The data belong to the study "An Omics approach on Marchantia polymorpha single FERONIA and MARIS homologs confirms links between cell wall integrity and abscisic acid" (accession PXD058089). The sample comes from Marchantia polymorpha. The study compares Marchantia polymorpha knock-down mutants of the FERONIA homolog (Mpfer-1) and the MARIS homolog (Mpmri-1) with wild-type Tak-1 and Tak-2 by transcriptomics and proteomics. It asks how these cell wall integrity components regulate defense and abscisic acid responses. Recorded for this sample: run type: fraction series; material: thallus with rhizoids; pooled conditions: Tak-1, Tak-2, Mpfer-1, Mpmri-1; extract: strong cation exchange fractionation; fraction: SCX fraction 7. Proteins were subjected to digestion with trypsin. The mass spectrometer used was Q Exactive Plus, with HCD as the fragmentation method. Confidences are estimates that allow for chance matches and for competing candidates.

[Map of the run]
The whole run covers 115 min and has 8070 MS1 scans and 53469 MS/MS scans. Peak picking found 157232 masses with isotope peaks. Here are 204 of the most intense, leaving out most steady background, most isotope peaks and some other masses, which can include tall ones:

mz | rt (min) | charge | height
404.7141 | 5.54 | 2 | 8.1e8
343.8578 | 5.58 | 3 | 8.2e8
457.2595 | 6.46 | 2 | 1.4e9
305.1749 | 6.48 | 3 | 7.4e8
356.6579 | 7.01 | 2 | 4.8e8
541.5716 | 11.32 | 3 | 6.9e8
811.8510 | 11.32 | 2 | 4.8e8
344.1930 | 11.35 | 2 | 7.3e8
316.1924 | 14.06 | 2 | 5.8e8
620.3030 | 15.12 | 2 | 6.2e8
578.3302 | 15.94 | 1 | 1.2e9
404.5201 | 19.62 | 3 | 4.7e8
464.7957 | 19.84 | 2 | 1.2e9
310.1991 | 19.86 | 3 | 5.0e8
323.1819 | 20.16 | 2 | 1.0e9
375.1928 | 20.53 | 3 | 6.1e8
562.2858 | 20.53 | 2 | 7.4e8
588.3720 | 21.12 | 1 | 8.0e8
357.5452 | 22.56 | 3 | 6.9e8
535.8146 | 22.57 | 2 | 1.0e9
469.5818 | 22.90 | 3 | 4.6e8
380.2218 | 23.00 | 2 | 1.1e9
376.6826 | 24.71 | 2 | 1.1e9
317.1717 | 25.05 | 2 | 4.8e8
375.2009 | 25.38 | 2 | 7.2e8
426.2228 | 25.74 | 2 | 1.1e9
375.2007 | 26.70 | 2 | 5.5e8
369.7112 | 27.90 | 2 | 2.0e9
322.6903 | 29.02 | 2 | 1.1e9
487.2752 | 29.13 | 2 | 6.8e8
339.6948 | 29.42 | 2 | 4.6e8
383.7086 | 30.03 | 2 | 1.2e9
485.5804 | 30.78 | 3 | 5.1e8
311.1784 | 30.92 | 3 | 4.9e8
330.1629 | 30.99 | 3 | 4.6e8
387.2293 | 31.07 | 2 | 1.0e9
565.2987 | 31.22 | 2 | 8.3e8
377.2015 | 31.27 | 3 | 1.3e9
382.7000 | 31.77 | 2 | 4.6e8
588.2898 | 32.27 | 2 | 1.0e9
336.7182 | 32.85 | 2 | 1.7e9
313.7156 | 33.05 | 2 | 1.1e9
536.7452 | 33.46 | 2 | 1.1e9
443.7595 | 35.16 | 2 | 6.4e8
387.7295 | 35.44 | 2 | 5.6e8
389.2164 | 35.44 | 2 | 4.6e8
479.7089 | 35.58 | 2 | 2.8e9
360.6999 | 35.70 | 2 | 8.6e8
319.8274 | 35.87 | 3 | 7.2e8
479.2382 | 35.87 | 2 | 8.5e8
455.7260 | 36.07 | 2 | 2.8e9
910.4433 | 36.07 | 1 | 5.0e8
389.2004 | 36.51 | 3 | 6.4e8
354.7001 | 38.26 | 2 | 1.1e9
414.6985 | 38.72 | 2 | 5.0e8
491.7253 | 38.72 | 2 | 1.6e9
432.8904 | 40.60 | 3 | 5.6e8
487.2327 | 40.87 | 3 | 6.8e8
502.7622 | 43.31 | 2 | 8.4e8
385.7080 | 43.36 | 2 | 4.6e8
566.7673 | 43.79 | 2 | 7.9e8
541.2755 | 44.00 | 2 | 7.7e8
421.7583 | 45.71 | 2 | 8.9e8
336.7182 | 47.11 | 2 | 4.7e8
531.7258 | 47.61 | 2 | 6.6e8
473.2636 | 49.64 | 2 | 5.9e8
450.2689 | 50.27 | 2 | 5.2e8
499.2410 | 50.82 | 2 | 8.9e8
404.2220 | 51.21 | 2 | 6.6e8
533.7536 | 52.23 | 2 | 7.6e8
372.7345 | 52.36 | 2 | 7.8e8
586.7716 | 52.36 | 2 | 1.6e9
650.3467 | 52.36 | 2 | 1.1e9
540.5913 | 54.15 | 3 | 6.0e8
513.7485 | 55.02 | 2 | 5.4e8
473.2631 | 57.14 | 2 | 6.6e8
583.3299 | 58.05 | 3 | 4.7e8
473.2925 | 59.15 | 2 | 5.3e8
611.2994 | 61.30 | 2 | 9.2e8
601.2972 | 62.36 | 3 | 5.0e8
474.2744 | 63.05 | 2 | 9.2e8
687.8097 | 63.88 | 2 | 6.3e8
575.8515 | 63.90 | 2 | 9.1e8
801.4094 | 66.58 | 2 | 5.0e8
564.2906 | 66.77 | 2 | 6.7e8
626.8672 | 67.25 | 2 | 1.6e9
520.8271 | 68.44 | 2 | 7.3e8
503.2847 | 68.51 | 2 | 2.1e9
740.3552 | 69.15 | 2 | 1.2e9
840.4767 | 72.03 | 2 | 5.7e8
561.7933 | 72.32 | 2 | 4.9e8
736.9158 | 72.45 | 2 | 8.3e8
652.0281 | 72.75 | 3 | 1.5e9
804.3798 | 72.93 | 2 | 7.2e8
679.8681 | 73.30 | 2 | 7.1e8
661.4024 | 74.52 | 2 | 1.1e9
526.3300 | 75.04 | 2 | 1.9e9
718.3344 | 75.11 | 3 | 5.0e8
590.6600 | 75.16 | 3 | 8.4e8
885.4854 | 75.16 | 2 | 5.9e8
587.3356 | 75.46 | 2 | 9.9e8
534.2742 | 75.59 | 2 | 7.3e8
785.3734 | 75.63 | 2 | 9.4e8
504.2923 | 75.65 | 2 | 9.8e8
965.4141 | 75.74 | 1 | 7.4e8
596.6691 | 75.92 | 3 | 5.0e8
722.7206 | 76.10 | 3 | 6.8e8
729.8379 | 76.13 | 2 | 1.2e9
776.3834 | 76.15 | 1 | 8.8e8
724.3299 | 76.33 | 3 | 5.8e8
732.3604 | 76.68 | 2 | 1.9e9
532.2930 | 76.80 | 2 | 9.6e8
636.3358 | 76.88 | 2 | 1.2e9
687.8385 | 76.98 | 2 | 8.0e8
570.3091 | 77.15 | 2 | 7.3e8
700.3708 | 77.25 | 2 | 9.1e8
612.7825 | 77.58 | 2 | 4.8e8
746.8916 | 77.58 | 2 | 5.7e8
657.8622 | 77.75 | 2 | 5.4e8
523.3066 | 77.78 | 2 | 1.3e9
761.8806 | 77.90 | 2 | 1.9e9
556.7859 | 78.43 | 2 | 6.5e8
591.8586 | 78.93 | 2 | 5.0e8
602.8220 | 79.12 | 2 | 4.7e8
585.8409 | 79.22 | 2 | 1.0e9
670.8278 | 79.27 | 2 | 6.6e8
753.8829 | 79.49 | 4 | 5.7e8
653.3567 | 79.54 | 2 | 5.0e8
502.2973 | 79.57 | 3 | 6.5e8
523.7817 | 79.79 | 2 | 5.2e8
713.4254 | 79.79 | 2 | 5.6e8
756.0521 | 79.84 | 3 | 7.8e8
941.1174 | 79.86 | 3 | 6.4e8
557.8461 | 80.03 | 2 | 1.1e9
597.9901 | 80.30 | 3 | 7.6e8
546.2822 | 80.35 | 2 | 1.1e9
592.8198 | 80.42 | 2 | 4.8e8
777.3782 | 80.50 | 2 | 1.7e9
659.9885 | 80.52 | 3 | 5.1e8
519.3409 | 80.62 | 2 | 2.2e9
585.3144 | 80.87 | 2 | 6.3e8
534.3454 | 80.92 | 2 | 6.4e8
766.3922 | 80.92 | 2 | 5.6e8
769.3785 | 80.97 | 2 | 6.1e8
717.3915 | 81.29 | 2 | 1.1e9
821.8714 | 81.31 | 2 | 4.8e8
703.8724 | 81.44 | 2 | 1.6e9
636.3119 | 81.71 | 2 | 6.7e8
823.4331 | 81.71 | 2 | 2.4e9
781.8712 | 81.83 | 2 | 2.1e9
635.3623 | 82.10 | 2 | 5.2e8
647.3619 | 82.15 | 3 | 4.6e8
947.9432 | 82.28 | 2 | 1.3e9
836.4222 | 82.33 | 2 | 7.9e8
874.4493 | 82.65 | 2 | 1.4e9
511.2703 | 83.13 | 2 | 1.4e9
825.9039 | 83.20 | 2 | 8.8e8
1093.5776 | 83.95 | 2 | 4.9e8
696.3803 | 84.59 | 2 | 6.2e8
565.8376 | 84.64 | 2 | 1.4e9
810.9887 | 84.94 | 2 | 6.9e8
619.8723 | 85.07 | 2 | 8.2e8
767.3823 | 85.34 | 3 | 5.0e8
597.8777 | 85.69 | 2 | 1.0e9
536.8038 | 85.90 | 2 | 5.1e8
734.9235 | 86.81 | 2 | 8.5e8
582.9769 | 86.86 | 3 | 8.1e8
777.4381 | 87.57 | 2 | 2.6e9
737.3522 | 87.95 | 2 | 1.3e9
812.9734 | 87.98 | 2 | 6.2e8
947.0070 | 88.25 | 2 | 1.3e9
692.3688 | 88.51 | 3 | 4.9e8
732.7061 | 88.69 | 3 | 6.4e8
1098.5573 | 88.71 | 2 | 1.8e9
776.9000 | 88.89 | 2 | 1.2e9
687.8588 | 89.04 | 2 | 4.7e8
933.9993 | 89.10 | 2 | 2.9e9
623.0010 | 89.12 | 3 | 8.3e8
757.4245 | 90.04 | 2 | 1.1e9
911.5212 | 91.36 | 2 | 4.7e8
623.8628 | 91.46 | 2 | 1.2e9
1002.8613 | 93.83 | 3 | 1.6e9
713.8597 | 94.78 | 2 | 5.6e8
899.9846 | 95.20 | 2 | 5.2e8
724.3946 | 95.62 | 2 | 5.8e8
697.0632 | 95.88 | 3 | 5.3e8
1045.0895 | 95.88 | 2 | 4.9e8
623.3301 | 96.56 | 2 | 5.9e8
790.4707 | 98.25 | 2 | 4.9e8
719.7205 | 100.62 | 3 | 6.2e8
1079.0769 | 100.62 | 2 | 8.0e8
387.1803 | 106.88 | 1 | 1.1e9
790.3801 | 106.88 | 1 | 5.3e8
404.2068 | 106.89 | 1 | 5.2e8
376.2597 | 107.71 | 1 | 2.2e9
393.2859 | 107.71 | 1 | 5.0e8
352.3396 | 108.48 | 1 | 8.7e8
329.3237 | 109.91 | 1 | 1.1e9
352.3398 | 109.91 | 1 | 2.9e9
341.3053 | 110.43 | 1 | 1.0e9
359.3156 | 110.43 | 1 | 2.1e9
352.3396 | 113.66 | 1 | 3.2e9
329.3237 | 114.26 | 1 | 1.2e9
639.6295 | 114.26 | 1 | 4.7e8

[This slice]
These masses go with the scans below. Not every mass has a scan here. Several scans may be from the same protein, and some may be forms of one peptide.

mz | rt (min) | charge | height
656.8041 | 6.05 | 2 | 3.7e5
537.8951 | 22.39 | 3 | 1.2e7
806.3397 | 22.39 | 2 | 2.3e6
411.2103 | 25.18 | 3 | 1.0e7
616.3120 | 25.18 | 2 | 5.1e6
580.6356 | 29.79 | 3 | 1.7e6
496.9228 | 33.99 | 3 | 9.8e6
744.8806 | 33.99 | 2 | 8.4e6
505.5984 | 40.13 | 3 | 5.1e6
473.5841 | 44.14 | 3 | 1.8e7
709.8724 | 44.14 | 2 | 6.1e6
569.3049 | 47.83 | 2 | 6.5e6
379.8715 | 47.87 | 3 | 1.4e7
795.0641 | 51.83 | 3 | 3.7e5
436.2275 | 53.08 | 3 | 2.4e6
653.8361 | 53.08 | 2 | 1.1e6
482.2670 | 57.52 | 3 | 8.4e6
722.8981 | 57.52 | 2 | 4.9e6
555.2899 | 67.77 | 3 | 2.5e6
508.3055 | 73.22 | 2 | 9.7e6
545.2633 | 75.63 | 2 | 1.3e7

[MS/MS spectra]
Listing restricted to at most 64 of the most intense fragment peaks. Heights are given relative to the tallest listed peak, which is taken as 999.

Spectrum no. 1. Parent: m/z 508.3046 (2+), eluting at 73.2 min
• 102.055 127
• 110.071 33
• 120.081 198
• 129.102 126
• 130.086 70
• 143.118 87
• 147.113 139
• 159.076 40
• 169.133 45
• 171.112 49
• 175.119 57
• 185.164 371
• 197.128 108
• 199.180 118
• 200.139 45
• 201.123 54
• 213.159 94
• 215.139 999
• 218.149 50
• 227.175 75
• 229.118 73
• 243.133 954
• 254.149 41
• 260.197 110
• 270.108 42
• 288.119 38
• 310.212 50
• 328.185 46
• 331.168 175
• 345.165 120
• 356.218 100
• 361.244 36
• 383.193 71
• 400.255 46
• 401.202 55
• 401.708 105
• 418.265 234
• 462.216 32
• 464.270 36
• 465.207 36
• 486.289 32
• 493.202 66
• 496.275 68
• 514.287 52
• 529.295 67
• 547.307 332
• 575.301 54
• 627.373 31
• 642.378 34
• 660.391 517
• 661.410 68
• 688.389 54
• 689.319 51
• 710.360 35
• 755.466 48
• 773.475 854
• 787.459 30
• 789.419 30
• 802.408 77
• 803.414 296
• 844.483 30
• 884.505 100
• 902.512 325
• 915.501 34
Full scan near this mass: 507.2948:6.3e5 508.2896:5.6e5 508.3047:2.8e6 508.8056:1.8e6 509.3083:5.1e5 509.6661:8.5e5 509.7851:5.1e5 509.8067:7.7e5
What it could be:
1) LEILEGTLK (99%)
Protein: Uncharacterized protein (AXG93_4751s1330, A0A176VHF4)
Labelled peaks: a2 (215.14); b2 (243.13); y7 (773.48); y6 (660.39); y5 (547.31); y8 (902.51); y4 (418.27); y1 (147.11); E immonium (102.06); y1-H2O (129.10); int. IL-CO (199.18); y2 (260.20); b3 (356.22); y8-H2O (884.51); int. IL (227.18); y1-NH3 (130.09); y5-H2O (529.30); int. LEGT (401.20); y4-NH3 2+ (201.12); y7-H2O (755.47); y4-H2O (400.26); int. EGT-H2O (270.11); int. GT (159.08); int. EGT (288.12); y3 (361.24); y6-H2O (642.38)

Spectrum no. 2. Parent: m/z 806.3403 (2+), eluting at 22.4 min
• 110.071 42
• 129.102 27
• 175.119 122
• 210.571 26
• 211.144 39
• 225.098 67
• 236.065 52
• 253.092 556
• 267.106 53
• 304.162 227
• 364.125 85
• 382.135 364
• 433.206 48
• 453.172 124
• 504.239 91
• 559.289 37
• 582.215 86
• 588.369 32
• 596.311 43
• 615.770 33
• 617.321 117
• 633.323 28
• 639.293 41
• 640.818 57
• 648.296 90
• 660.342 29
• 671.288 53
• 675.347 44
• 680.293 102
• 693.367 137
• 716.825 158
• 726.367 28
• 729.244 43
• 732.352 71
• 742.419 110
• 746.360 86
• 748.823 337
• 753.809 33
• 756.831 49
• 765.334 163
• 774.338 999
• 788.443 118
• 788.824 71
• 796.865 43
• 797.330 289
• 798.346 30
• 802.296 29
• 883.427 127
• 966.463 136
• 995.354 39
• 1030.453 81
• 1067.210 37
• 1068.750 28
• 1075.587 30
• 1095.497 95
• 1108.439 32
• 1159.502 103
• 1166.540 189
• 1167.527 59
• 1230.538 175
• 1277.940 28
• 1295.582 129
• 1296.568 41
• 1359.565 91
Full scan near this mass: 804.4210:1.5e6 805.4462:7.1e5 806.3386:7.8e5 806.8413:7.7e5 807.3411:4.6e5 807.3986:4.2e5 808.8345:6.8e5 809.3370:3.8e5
What it could be:
1) DHEAEM[Oxidation]HELAEER (99%)
Protein: Uncharacterized protein (AXG93_4751s1330, A0A176VHF4)
Labelled peaks: prec-CH4SO 2+ (774.34); b2 (253.09); b3 (382.14); y12 2+ (748.82); prec-H2O 2+ (797.33); y2 (304.16); y10-CH4SO (1166.54); y10 (1230.54); y12-CH4SO 2+ (716.83); y8-CH4SO (966.46); y11-CH4SO (1295.58); y7 (883.43); b4 (453.17); y1 (175.12); y5 (617.32); y9 (1159.50); y11 2+ (680.29); y9-CH4SO (1095.50); y11 (1359.57); y4 (504.24); y11-CH4SO 2+ (648.30); b5 (582.22); y6 (746.36); b3-H2O (364.13); y8 (1030.45); a2 (225.10); y11-H2O 2+ (671.29); int. HE (267.11); y3 (433.21); b6 (729.24); H immonium (110.07); b8 (995.35); y10 2+ (615.77); b9 (1108.44)

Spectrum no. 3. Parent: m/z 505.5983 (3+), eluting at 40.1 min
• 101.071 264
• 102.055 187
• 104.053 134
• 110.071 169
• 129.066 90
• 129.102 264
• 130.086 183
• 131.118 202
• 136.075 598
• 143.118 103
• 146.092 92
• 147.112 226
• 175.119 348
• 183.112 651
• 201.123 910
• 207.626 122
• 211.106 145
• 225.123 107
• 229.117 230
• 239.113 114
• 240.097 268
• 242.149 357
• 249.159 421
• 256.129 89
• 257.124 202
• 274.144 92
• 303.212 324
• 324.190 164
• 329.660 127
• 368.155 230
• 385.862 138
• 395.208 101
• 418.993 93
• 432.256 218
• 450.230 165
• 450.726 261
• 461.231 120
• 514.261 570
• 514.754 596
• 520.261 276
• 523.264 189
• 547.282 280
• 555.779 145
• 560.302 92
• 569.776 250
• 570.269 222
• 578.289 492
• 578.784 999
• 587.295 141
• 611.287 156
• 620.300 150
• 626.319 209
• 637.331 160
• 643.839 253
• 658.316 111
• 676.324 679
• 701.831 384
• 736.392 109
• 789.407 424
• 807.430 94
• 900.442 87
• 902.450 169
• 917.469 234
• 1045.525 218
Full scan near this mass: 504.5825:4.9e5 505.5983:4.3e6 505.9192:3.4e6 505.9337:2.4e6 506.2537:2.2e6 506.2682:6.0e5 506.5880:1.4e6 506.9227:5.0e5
What it could be:
1) EVLQQQIEDEKR (99%)
Protein: Uncharacterized protein (AXG93_4751s1330, A0A176VHF4)
Labelled peaks: y9-NH3 2+ (578.78); a2 (201.12); y5 (676.32); y8-NH3 2+ (514.75); y8-H2O 2+ (514.26); y9-H2O 2+ (578.29); y6 (789.41); int. LQ (242.15); y1 (175.12); y2 (303.21); y4 (547.28); Q immonium (101.07); y7-NH3 2+ (450.73); y10 2+ (643.84); y7 (917.47); b2 (229.12); y3 (432.26); y8 (1045.53); int. QQ (257.12); y8 2+ (523.26); a1 (102.06); y7-H2O 2+ (450.23); b3-H2O (324.19); b2-H2O (211.11); y9 2+ (587.30); y5-H2O 2+ (329.66); y3-H2O 2+ (207.63); y5-H2O (658.32); y6 2+ (395.21); y4 2+ (274.14); y7-NH3 (900.44)

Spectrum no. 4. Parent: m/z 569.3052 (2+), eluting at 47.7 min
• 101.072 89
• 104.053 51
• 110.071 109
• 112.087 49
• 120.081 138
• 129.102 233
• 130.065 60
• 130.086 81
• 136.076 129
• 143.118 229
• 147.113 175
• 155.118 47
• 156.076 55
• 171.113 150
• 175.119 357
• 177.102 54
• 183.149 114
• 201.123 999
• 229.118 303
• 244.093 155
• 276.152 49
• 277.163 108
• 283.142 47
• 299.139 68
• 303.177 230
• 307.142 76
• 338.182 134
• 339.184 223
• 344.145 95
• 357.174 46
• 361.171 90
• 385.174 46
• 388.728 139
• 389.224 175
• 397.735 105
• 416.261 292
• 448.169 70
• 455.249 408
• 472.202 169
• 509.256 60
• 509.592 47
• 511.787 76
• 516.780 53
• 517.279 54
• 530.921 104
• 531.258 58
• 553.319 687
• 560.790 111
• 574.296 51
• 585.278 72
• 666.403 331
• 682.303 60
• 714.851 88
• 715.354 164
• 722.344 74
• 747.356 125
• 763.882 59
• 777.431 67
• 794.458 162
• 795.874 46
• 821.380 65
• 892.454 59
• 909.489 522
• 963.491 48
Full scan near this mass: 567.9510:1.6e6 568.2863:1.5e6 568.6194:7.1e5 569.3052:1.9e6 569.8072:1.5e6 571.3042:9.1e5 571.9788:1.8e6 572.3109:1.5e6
What it could be:
1) DIDQLHIQR (99%)
Protein: Uncharacterized protein (AXG93_4751s1330, A0A176VHF4)
Labelled peaks: a2 (201.12); y4 (553.32); y7 (909.49); y7 2+ (455.25); y1 (175.12); y5 (666.40); b2 (229.12); y3 (416.26); y2 (303.18); y6-NH3 2+ (389.22); b4 (472.20); y6 (794.46); int. DQ (244.09); prec-NH3 2+ (560.79); H immonium (110.07); y4 2+ (277.16); y6 2+ (397.74); b3 (344.15); Q immonium (101.07); y8 2+ (511.79); b6 (722.34); y6-NH3 (777.43); y7-NH3 (892.45); R-NH3 immonium (112.09); b8 (963.49); int. IDQ (357.17)

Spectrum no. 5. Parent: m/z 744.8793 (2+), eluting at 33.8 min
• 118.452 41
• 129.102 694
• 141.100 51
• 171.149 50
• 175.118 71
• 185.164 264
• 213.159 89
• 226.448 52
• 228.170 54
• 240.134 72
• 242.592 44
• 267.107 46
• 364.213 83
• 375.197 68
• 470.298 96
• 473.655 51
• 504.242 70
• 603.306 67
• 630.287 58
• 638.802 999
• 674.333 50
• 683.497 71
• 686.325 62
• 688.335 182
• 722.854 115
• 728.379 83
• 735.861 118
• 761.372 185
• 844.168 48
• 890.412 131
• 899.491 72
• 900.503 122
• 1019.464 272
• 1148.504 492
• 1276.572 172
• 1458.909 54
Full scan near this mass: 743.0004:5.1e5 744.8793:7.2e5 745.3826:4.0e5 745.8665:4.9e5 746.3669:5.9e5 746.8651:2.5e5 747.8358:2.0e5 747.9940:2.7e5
What it could be:
1) IVKEEESAVEAER (99%)
Protein: Uncharacterized protein (AXG93_4751s1330, A0A176VHF4)
Labelled peaks: y11 2+ (638.80); y10 (1148.50); y9 (1019.46); a2 (185.16); y7 (761.37); y12 2+ (688.34); y8 (890.41); prec-H2O 2+ (735.86); b4 (470.30); b2 (213.16); b6 (728.38); y1 (175.12); y4 (504.24); y3 (375.20); y5 (603.31); y11-NH3 2+ (630.29); int. VK (228.17)

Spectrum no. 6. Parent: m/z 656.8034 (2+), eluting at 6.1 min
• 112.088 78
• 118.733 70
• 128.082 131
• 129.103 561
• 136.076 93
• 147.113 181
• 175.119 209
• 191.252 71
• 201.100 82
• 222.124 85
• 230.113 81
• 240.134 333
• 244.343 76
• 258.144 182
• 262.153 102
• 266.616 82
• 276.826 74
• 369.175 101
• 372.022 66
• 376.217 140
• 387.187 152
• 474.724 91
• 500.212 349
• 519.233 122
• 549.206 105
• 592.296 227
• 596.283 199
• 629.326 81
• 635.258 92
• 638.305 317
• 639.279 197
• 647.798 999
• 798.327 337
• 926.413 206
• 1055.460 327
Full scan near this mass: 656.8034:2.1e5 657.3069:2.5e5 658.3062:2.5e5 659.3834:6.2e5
What it could be:
1) EKEKYDEESR (99%)
Protein: Uncharacterized protein (AXG93_4751s1330, A0A176VHF4)
Labelled peaks: prec-H2O 2+ (647.80); y6 (798.33); b2-H2O (240.13); y8 (1055.46); y1 (175.12); y7 (926.41); b2 (258.14); b3 (387.19); y8-H2O 2+ (519.23); y2 (262.15); b3-H2O (369.18); Y immonium (136.08); y5 (635.26); R-NH3 immonium (112.09)

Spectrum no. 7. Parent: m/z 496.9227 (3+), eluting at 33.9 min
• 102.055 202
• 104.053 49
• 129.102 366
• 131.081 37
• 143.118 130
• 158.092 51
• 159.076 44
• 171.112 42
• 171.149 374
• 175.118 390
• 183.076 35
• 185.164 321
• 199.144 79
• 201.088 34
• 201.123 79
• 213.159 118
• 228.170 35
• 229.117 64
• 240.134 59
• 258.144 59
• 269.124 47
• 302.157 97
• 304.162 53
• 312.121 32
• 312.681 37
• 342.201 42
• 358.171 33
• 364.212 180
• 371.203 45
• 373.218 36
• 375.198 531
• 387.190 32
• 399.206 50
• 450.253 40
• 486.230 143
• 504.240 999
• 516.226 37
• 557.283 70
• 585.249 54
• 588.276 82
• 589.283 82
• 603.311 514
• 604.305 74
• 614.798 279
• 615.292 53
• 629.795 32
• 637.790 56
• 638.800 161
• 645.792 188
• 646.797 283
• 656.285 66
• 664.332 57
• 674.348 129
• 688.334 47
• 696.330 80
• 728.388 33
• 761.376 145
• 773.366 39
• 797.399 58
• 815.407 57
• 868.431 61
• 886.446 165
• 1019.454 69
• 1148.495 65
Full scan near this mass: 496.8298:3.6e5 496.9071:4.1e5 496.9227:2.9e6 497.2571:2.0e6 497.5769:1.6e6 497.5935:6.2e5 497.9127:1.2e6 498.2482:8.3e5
The same neutral mass as scan 5, at another charge and at about the same time. Shared peaks include scan 5's y3, y4, y5, y7, y9, y10, y11 2+ and y12 2+.
What it could be:
1) IVKEEESAVEAER (99%)
Protein: Uncharacterized protein (AXG93_4751s1330, A0A176VHF4)
Labelled peaks: y4 (504.24); y3 (375.20); y5 (603.31); y1 (175.12); a2 (185.16); E immonium (102.06); b8 (886.45); y11 2+ (638.80); y7 (761.38); y4-H2O (486.23); int. AV-CO (143.12); y6 (674.35); b2 (213.16); y5 2+ (302.16); int. VE-CO (201.12); y9 (1019.45); y10 (1148.50); int. VE (229.12); b8-H2O (868.43); int. KE-H2O (240.13); int. KE (258.14); b7-H2O (797.40); b7 (815.41); y2 (304.16); y1-NH3 (158.09); b7-H2O 2+ (399.21); y12 2+ (688.33); int. SA (159.08); int. AV (171.11); int. SA-CO (131.08); int. KEEE (516.23); int. VK (228.17); int. EA-H2O (183.08); int. EA (201.09); y3-NH3 (358.17); b6 (728.39); y11-H2O 2+ (629.80)

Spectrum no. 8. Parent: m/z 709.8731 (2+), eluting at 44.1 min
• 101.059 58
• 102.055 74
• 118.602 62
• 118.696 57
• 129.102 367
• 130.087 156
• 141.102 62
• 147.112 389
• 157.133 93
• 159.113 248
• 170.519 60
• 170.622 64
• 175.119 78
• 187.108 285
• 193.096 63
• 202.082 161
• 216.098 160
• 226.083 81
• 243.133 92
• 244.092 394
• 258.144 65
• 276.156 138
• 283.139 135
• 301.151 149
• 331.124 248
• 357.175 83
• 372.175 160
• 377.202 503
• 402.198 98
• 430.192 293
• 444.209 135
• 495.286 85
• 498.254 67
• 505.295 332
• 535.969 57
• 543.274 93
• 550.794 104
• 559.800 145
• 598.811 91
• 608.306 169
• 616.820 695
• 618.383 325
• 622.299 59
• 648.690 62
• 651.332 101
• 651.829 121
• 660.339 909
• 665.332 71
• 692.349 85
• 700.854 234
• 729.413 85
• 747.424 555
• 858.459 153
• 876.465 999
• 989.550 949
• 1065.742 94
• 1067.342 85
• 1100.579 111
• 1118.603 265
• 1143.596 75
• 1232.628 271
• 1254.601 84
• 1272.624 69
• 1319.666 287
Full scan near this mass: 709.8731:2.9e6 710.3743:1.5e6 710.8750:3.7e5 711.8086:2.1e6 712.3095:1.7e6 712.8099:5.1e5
What it could be:
1) VSNELEELKTEK (99%)
Protein: Uncharacterized protein (AXG93_4751s1330, A0A176VHF4)
Labelled peaks: y7 (876.47); y8 (989.55); y11 2+ (660.34); y10 2+ (616.82); y6 (747.42); y3 (377.20); int. NE (244.09); y1 (147.11); y1-H2O (129.10); y4 (505.30); y5 (618.38); b4 (430.19); y11 (1319.67); b2 (187.11); y10 (1232.63); y9 (1118.60); int. SNE (331.12); a2 (159.11); prec-H2O 2+ (700.85); y10-NH3 2+ (608.31); int. SN (202.08); int. ELE (372.18); int. NE-CO (216.10); y1-NH3 (130.09); y7-H2O (858.46); b3 (301.15); y9 2+ (559.80); y2 (276.16); b3-H2O (283.14); int. SNEL (444.21); y11-NH3 2+ (651.83); y9-H2O (1100.58); y9-H2O 2+ (550.79); y11-H2O 2+ (651.33); a4 (402.20); b5 (543.27); int. EL (243.13); y8 2+ (495.29); y6-H2O (729.41); b11-H2O (1254.60); int. NEL (357.18); int. NE-H2O (226.08); b10 (1143.60); E immonium (102.06); b11 (1272.62); y2-H2O (258.14)

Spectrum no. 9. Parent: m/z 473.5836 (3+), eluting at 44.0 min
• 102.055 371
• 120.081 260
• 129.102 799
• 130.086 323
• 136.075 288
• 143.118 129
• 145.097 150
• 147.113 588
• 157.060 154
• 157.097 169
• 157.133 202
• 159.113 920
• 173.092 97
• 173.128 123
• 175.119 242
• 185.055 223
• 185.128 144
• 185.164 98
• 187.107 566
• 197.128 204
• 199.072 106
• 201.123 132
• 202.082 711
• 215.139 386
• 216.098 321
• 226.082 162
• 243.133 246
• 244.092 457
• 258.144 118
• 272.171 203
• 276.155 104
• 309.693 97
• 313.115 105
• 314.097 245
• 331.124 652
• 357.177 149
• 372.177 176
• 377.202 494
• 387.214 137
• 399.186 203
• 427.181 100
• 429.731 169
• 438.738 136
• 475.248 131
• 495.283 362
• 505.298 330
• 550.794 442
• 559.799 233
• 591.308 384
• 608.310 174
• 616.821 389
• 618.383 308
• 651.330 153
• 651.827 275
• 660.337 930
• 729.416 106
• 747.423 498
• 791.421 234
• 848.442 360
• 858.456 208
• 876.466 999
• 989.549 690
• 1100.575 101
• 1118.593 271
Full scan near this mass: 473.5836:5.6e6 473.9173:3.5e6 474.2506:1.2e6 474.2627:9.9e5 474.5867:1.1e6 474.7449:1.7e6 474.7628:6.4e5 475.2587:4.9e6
The same neutral mass as scan 8, at another charge and at about the same time. Recurring here: that scan's y6, y7, y8, y8 2+, y9, y9 2+, y10 2+ and y11 2+.
What it could be:
1) VSNELEELKTEK (99%)
Protein: Uncharacterized protein (AXG93_4751s1330, A0A176VHF4)
Labelled peaks: y7 (876.47); y11 2+ (660.34); a2 (159.11); y1-H2O (129.10); int. SN (202.08); y8 (989.55); int. SNE (331.12); y1 (147.11); b2 (187.11); y6 (747.42); y3 (377.20); int. NE (244.09); y9-H2O 2+ (550.79); y10 2+ (616.82); int. EL-CO (215.14); E immonium (102.06); y8 2+ (495.28); y4 (505.30); y1-NH3 (130.09); int. NE-CO (216.10); y5 (618.38); y11-NH3 2+ (651.83); y9 (1118.59); int. EL (243.13); y9 2+ (559.80); y7-H2O (858.46); int. ELE (372.18); y10-NH3 2+ (608.31); y7-H2O 2+ (429.73); int. NE-H2O (226.08); y11-H2O 2+ (651.33); int. NEL (357.18); y7 2+ (438.74); y2-H2O (258.14); y6-H2O (729.42); int. SNE-H2O (313.12); y2 (276.16); y9-H2O (1100.58); y5 2+ (309.69)

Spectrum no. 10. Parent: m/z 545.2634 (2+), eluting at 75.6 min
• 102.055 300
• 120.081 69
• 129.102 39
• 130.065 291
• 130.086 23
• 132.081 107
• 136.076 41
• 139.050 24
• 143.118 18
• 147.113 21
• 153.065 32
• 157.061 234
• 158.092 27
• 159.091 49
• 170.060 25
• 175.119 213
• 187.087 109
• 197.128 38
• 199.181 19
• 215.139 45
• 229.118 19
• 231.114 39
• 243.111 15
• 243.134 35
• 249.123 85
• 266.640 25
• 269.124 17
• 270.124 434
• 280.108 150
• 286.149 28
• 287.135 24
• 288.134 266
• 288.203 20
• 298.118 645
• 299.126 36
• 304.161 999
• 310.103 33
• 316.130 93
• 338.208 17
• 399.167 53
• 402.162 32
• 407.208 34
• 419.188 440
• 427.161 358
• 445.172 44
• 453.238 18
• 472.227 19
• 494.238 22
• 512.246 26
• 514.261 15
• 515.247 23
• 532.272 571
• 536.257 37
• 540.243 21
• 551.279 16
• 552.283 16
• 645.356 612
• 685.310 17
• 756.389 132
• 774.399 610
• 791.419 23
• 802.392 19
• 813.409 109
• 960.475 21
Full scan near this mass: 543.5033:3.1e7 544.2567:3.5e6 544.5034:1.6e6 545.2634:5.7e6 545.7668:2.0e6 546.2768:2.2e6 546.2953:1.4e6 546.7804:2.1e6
What it could be:
1) EWELLDER (99%)
Protein: Uncharacterized protein (AXG93_4751s1330, A0A176VHF4)
Labelled peaks: y2 (304.16); b2-H2O (298.12); y5 (645.36); y6 (774.40); y4 (532.27); y3 (419.19); b3-H2O (427.16); a1 (102.06); a2 (288.13); y1 (175.12); y6-H2O (756.39); b2 (316.13); W immonium (159.09); int. EL-CO (215.14); b3 (445.17); prec-H2O 2+ (536.26); int. EL (243.13); y3-NH3 (402.16); y2-H2O (286.15); y1-NH3 (158.09); y4 2+ (266.64); y2-NH3 (287.14); y4-NH3 (515.25); b4-H2O (540.24); y7 (960.48); int. LD (229.12); y7-NH3 2+ (472.23); y4-H2O (514.26)

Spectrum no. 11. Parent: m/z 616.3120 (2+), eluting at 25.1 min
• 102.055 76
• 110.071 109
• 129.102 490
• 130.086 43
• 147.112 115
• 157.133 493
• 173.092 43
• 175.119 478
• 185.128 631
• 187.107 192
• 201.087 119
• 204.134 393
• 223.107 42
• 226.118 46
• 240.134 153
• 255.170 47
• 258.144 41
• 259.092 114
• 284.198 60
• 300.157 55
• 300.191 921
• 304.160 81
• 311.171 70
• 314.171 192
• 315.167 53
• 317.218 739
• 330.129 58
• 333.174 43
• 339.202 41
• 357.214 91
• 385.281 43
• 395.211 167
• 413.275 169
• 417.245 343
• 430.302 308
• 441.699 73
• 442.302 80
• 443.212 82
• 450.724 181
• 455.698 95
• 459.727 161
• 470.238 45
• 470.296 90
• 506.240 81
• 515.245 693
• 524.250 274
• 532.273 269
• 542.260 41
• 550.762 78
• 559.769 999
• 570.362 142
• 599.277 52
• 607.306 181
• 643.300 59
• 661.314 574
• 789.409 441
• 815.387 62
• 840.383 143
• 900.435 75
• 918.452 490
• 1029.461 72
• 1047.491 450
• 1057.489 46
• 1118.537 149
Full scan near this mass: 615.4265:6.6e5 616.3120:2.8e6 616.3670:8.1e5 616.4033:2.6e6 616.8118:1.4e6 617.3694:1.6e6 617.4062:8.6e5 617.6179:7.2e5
What it could be:
1) LAEEKEDLER (99%)
Protein: Uncharacterized protein (AXG93_4751s1330, A0A176VHF4)
Labelled peaks: y9 2+ (559.77); y4-NH3 (515.25); b2 (185.13); y5 (661.31); a2 (157.13); y7 (918.45); y1 (175.12); y8 (1047.49); y6 (789.41); y3 (417.25); y8 2+ (524.25); y4 (532.27); b3 (314.17); prec-H2O 2+ (607.31); y7-H2O 2+ (450.72); y6 2+ (395.21); y7 2+ (459.73); int. EK-H2O (240.13); y9 (1118.54); int. AE (201.09); int. EE (259.09); b4 (443.21); y2 (304.16); y9-H2O 2+ (550.76); E immonium (102.06); y7-H2O (900.44); y5-H2O (643.30); int. AEE (330.13); int. AE-CO (173.09); int. EK (258.14)

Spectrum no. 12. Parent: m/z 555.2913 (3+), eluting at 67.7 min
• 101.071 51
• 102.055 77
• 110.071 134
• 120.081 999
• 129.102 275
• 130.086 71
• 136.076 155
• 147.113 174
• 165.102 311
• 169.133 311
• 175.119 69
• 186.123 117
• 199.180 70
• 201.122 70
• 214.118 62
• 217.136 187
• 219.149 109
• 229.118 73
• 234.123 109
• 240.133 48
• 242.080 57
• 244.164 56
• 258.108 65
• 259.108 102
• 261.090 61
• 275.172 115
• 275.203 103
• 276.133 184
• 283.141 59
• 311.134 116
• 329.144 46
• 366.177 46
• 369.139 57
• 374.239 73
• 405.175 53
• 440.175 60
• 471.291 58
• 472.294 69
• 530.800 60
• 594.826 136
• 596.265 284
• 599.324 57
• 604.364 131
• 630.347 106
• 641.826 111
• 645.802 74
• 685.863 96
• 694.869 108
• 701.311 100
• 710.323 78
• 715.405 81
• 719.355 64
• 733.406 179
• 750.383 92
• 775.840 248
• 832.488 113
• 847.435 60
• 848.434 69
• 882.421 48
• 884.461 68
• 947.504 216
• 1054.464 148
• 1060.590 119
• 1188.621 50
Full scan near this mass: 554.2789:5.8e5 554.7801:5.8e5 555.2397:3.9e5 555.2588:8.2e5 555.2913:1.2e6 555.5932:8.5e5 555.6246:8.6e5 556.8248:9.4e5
What it could be:
1) FQEAGALDVESLEKK (99%)
Protein: Uncharacterized protein (AXG93_4751s1330, A0A176VHF4)
Labelled peaks: F immonium (120.08); y1-H2O (129.10); y8 (947.50); b2 (276.13); y6 (733.41); y1 (147.11); y11 2+ (594.83); y5 (604.36); y9 (1060.59); int. QEA-H2O (311.13); y7 (832.49); y13 2+ (694.87); y12 2+ (630.35); y2 (275.20); b2-NH3 (259.11); y13-H2O 2+ (685.86); b14-H2O 2+ (750.38); y6-H2O (715.41); E immonium (102.06); int. LD (229.12); y1-NH3 (130.09); int. SL (201.12); int. QE (258.11); y9 2+ (530.80); b3 (405.18); Q immonium (101.07); int. QEA (329.14)
Looks chimeric with: LMEVHGDYSEEVGAK, charge 3, m/z 555.26; its peaks: y3 (275.17); y4 (374.24); y7 (719.36); y8 (882.42); y10 (1054.46)

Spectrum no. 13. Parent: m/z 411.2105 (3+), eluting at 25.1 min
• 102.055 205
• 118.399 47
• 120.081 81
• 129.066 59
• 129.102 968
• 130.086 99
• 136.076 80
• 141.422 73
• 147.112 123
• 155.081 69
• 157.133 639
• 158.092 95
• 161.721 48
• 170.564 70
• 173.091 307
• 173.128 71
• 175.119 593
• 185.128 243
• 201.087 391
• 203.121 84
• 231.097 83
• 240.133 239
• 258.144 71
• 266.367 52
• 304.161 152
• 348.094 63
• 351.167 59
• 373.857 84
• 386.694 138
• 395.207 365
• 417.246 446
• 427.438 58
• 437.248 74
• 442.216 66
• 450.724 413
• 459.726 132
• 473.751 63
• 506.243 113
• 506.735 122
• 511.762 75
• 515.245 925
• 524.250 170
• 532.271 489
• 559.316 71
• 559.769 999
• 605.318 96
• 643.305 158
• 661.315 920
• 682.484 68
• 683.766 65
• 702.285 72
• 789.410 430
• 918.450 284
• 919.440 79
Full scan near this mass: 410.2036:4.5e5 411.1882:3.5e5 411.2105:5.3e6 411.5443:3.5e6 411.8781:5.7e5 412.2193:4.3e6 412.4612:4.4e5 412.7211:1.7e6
The same neutral mass as scan 11, in a different charge state and at about the same time. Shared peaks include scan 11's y4, y5, y6, y6 2+, y7, y7 2+, y8 2+ and y9 2+.
What it could be:
1) LAEEKEDLER (99%)
Protein: Uncharacterized protein (AXG93_4751s1330, A0A176VHF4)
Labelled peaks: y9 2+ (559.77); y4-NH3 (515.25); y5 (661.32); a2 (157.13); y1 (175.12); y4 (532.27); y3 (417.25); y6 (789.41); y7-H2O 2+ (450.72); int. AE (201.09); y6 2+ (395.21); int. AE-CO (173.09); y7 (918.45); b2 (185.13); int. EK-H2O (240.13); E immonium (102.06); y8 2+ (524.25); y5-H2O (643.31); y2 (304.16); y6-NH3 2+ (386.69); y7 2+ (459.73); y1-NH3 (158.09); int. EK (258.14)

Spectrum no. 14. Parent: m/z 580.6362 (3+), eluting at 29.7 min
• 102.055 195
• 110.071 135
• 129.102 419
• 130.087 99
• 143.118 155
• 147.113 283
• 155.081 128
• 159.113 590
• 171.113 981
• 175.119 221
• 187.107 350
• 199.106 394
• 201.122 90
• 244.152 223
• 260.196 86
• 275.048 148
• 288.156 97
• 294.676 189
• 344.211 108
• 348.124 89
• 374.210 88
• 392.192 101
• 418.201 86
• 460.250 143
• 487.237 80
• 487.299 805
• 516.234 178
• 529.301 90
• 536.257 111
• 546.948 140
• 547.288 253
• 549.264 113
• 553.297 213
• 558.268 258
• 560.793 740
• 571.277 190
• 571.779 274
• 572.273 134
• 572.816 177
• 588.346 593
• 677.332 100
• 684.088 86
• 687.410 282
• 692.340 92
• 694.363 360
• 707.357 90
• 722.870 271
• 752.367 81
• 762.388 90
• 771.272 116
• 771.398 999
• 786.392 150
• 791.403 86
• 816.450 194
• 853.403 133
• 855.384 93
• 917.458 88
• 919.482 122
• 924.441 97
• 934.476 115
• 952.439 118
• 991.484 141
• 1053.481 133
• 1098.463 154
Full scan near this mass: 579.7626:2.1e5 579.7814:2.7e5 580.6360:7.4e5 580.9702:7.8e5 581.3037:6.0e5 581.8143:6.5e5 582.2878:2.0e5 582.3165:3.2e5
What it could be:
1) TPPGPGTSTGAEVTPSRK (99%)
Protein: Uncharacterized protein (AXG93_4751s1330, A0A176VHF4)
Labelled peaks: y16 2+ (771.40); a2 (171.11); y4 (487.30); y5 (588.35); y1-H2O (129.10); b2 (199.11); y14 2+ (694.36); y1 (147.11); y6 (687.41); y15 2+ (722.87); y4 2+ (244.15); E immonium (102.06); y7 (816.45); y5 2+ (294.68); y17 3+ (546.95); b10 (853.40); b12 (1053.48); int. PG (155.08); y6 2+ (344.21); y1-NH3 (130.09); b11 (924.44); int. VT (201.12); y16-H2O 2+ (762.39)

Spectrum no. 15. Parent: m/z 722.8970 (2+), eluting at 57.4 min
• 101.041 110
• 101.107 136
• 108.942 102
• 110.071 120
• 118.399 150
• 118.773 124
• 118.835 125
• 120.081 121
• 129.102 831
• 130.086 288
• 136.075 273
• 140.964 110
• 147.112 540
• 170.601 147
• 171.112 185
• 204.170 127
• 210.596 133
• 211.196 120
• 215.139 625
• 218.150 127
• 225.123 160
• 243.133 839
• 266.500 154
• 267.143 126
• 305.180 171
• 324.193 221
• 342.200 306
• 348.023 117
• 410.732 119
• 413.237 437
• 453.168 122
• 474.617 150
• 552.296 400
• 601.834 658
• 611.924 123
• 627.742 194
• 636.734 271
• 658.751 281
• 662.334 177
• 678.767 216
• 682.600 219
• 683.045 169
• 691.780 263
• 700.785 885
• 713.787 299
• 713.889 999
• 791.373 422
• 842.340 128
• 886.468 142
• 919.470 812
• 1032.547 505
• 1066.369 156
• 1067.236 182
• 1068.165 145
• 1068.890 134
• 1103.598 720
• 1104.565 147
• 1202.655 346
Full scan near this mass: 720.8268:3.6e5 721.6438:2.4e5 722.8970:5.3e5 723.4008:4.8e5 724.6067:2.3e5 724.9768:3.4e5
What it could be:
1) ELVALKEEVESAK (99%)
Protein: Uncharacterized protein (AXG93_4751s1330, A0A176VHF4)
Labelled peaks: prec-H2O 2+ (713.89); b2 (243.13); y1-H2O (129.10); y8 (919.47); y10 (1103.60); y11 2+ (601.83); a2 (215.14); y1 (147.11); y9 (1032.55); b4 (413.24); y7 (791.37); y10 2+ (552.30); y11 (1202.66); b3 (342.20); y1-NH3 (130.09); b3-H2O (324.19); int. VA (171.11); y6 (662.33); y3 (305.18); b2-H2O (225.12); K immonium (101.11); y2 (218.15)

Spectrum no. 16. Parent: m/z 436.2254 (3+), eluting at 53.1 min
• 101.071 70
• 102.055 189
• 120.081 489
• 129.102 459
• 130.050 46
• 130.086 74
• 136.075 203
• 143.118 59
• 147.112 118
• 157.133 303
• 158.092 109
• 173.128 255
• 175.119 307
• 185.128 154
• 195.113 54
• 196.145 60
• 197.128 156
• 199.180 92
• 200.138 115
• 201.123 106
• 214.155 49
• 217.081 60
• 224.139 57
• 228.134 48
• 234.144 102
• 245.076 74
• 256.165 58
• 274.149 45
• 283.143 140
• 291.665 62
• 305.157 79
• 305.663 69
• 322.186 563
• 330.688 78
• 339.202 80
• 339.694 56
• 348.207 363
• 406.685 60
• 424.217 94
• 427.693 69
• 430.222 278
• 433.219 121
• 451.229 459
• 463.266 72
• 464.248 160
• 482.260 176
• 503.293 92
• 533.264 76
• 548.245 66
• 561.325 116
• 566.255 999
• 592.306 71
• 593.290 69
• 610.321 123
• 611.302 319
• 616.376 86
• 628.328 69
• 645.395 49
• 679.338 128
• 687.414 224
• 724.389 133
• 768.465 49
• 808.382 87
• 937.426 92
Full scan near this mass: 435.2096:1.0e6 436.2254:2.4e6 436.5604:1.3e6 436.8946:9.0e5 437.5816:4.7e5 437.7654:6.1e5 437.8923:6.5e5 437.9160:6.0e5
What it could be:
1) QLKEEIDEFR (99%)
Protein: Uncharacterized protein (AXG93_4751s1330, A0A176VHF4)
Labelled peaks: y4 (566.26); y2 (322.19); F immonium (120.08); y3 (451.23); b5-NH3 (611.30); y1 (175.12); prec-H2O 3+ (430.22); E immonium (102.06); b4-NH3 (482.26); b6-NH3 (724.39); y5 (679.34); b5-H2O (610.32); y3-H2O (433.22); y1-NH3 (158.09); y7 (937.43); y6 (808.38); y2-NH3 (305.16); y8 2+ (533.26); int. DE (245.08); a1 (101.07); b5-H2O 2+ (305.66); b5 (628.33); y4-H2O (548.25); int. DE-CO (217.08); b2-H2O (224.14); a2 (214.16)

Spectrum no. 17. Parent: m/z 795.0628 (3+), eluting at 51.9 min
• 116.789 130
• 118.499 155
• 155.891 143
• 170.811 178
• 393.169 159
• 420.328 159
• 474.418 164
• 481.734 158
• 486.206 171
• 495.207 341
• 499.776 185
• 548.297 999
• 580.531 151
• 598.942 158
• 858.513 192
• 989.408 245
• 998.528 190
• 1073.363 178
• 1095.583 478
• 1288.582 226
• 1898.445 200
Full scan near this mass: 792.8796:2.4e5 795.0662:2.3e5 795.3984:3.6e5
What it could be:
1) RGQM[Oxidation]GQDAEVLSPPQQGQSVVR (60%)
Protein: Uncharacterized protein (AXG93_4751s1330, A0A176VHF4), if the peptide is right
Labelled peaks: y10 2+ (548.30); y10 (1095.58); b9 2+ (495.21); b9 (989.41); b12 (1288.58); y9 (998.53); y9 2+ (499.78); b9-H2O 2+ (486.21)

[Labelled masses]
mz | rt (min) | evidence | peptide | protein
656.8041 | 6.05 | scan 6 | EKEKYDEESR | Uncharacterized protein (A0A176VHF4)
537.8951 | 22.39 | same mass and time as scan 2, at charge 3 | DHEAEM[Oxidation]HELAEER | Uncharacterized protein (A0A176VHF4)
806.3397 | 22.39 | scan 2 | DHEAEM[Oxidation]HELAEER | Uncharacterized protein (A0A176VHF4)
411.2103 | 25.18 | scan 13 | LAEEKEDLER | Uncharacterized protein (A0A176VHF4)
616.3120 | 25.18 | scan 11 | LAEEKEDLER | Uncharacterized protein (A0A176VHF4)
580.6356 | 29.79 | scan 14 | TPPGPGTSTGAEVTPSRK | Uncharacterized protein (A0A176VHF4)
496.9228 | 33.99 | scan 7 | IVKEEESAVEAER | Uncharacterized protein (A0A176VHF4)
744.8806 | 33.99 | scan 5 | IVKEEESAVEAER | Uncharacterized protein (A0A176VHF4)
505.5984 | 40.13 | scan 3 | EVLQQQIEDEKR | Uncharacterized protein (A0A176VHF4)
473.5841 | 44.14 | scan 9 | VSNELEELKTEK | Uncharacterized protein (A0A176VHF4)
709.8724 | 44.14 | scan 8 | VSNELEELKTEK | Uncharacterized protein (A0A176VHF4)
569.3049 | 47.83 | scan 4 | DIDQLHIQR | Uncharacterized protein (A0A176VHF4)
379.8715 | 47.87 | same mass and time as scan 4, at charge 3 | DIDQLHIQR | Uncharacterized protein (A0A176VHF4)
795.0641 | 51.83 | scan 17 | RGQM[Oxidation]GQDAEVLSPPQQGQSVVR (uncertain) | Uncharacterized protein (A0A176VHF4), if the peptide is right
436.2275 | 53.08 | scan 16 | QLKEEIDEFR | Uncharacterized protein (A0A176VHF4)
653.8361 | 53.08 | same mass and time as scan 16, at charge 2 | QLKEEIDEFR | Uncharacterized protein (A0A176VHF4)
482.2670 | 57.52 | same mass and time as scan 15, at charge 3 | ELVALKEEVESAK | Uncharacterized protein (A0A176VHF4)
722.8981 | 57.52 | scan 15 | ELVALKEEVESAK | Uncharacterized protein (A0A176VHF4)
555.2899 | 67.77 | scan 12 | FQEAGALDVESLEKK | Uncharacterized protein (A0A176VHF4)
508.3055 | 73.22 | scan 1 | LEILEGTLK | Uncharacterized protein (A0A176VHF4)
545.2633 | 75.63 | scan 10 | EWELLDER | Uncharacterized protein (A0A176VHF4)

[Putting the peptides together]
- Scans 1, 2, 3, 4, 5, 6, 7, 8, 9, 10, 11, 12, 13, 14, 15 and 16: 13 peptides of Uncharacterized protein (AXG93_4751s1330, A0A176VHF4). These scans cover residues 90-104, 415-423, 449-461, 533-545, 548-557, 586-598, 617-628, 653-662, 668-679, 685-692, 699-708, 857-865 and 952-969 of its 1469 residues. Scan 17 may belong here too.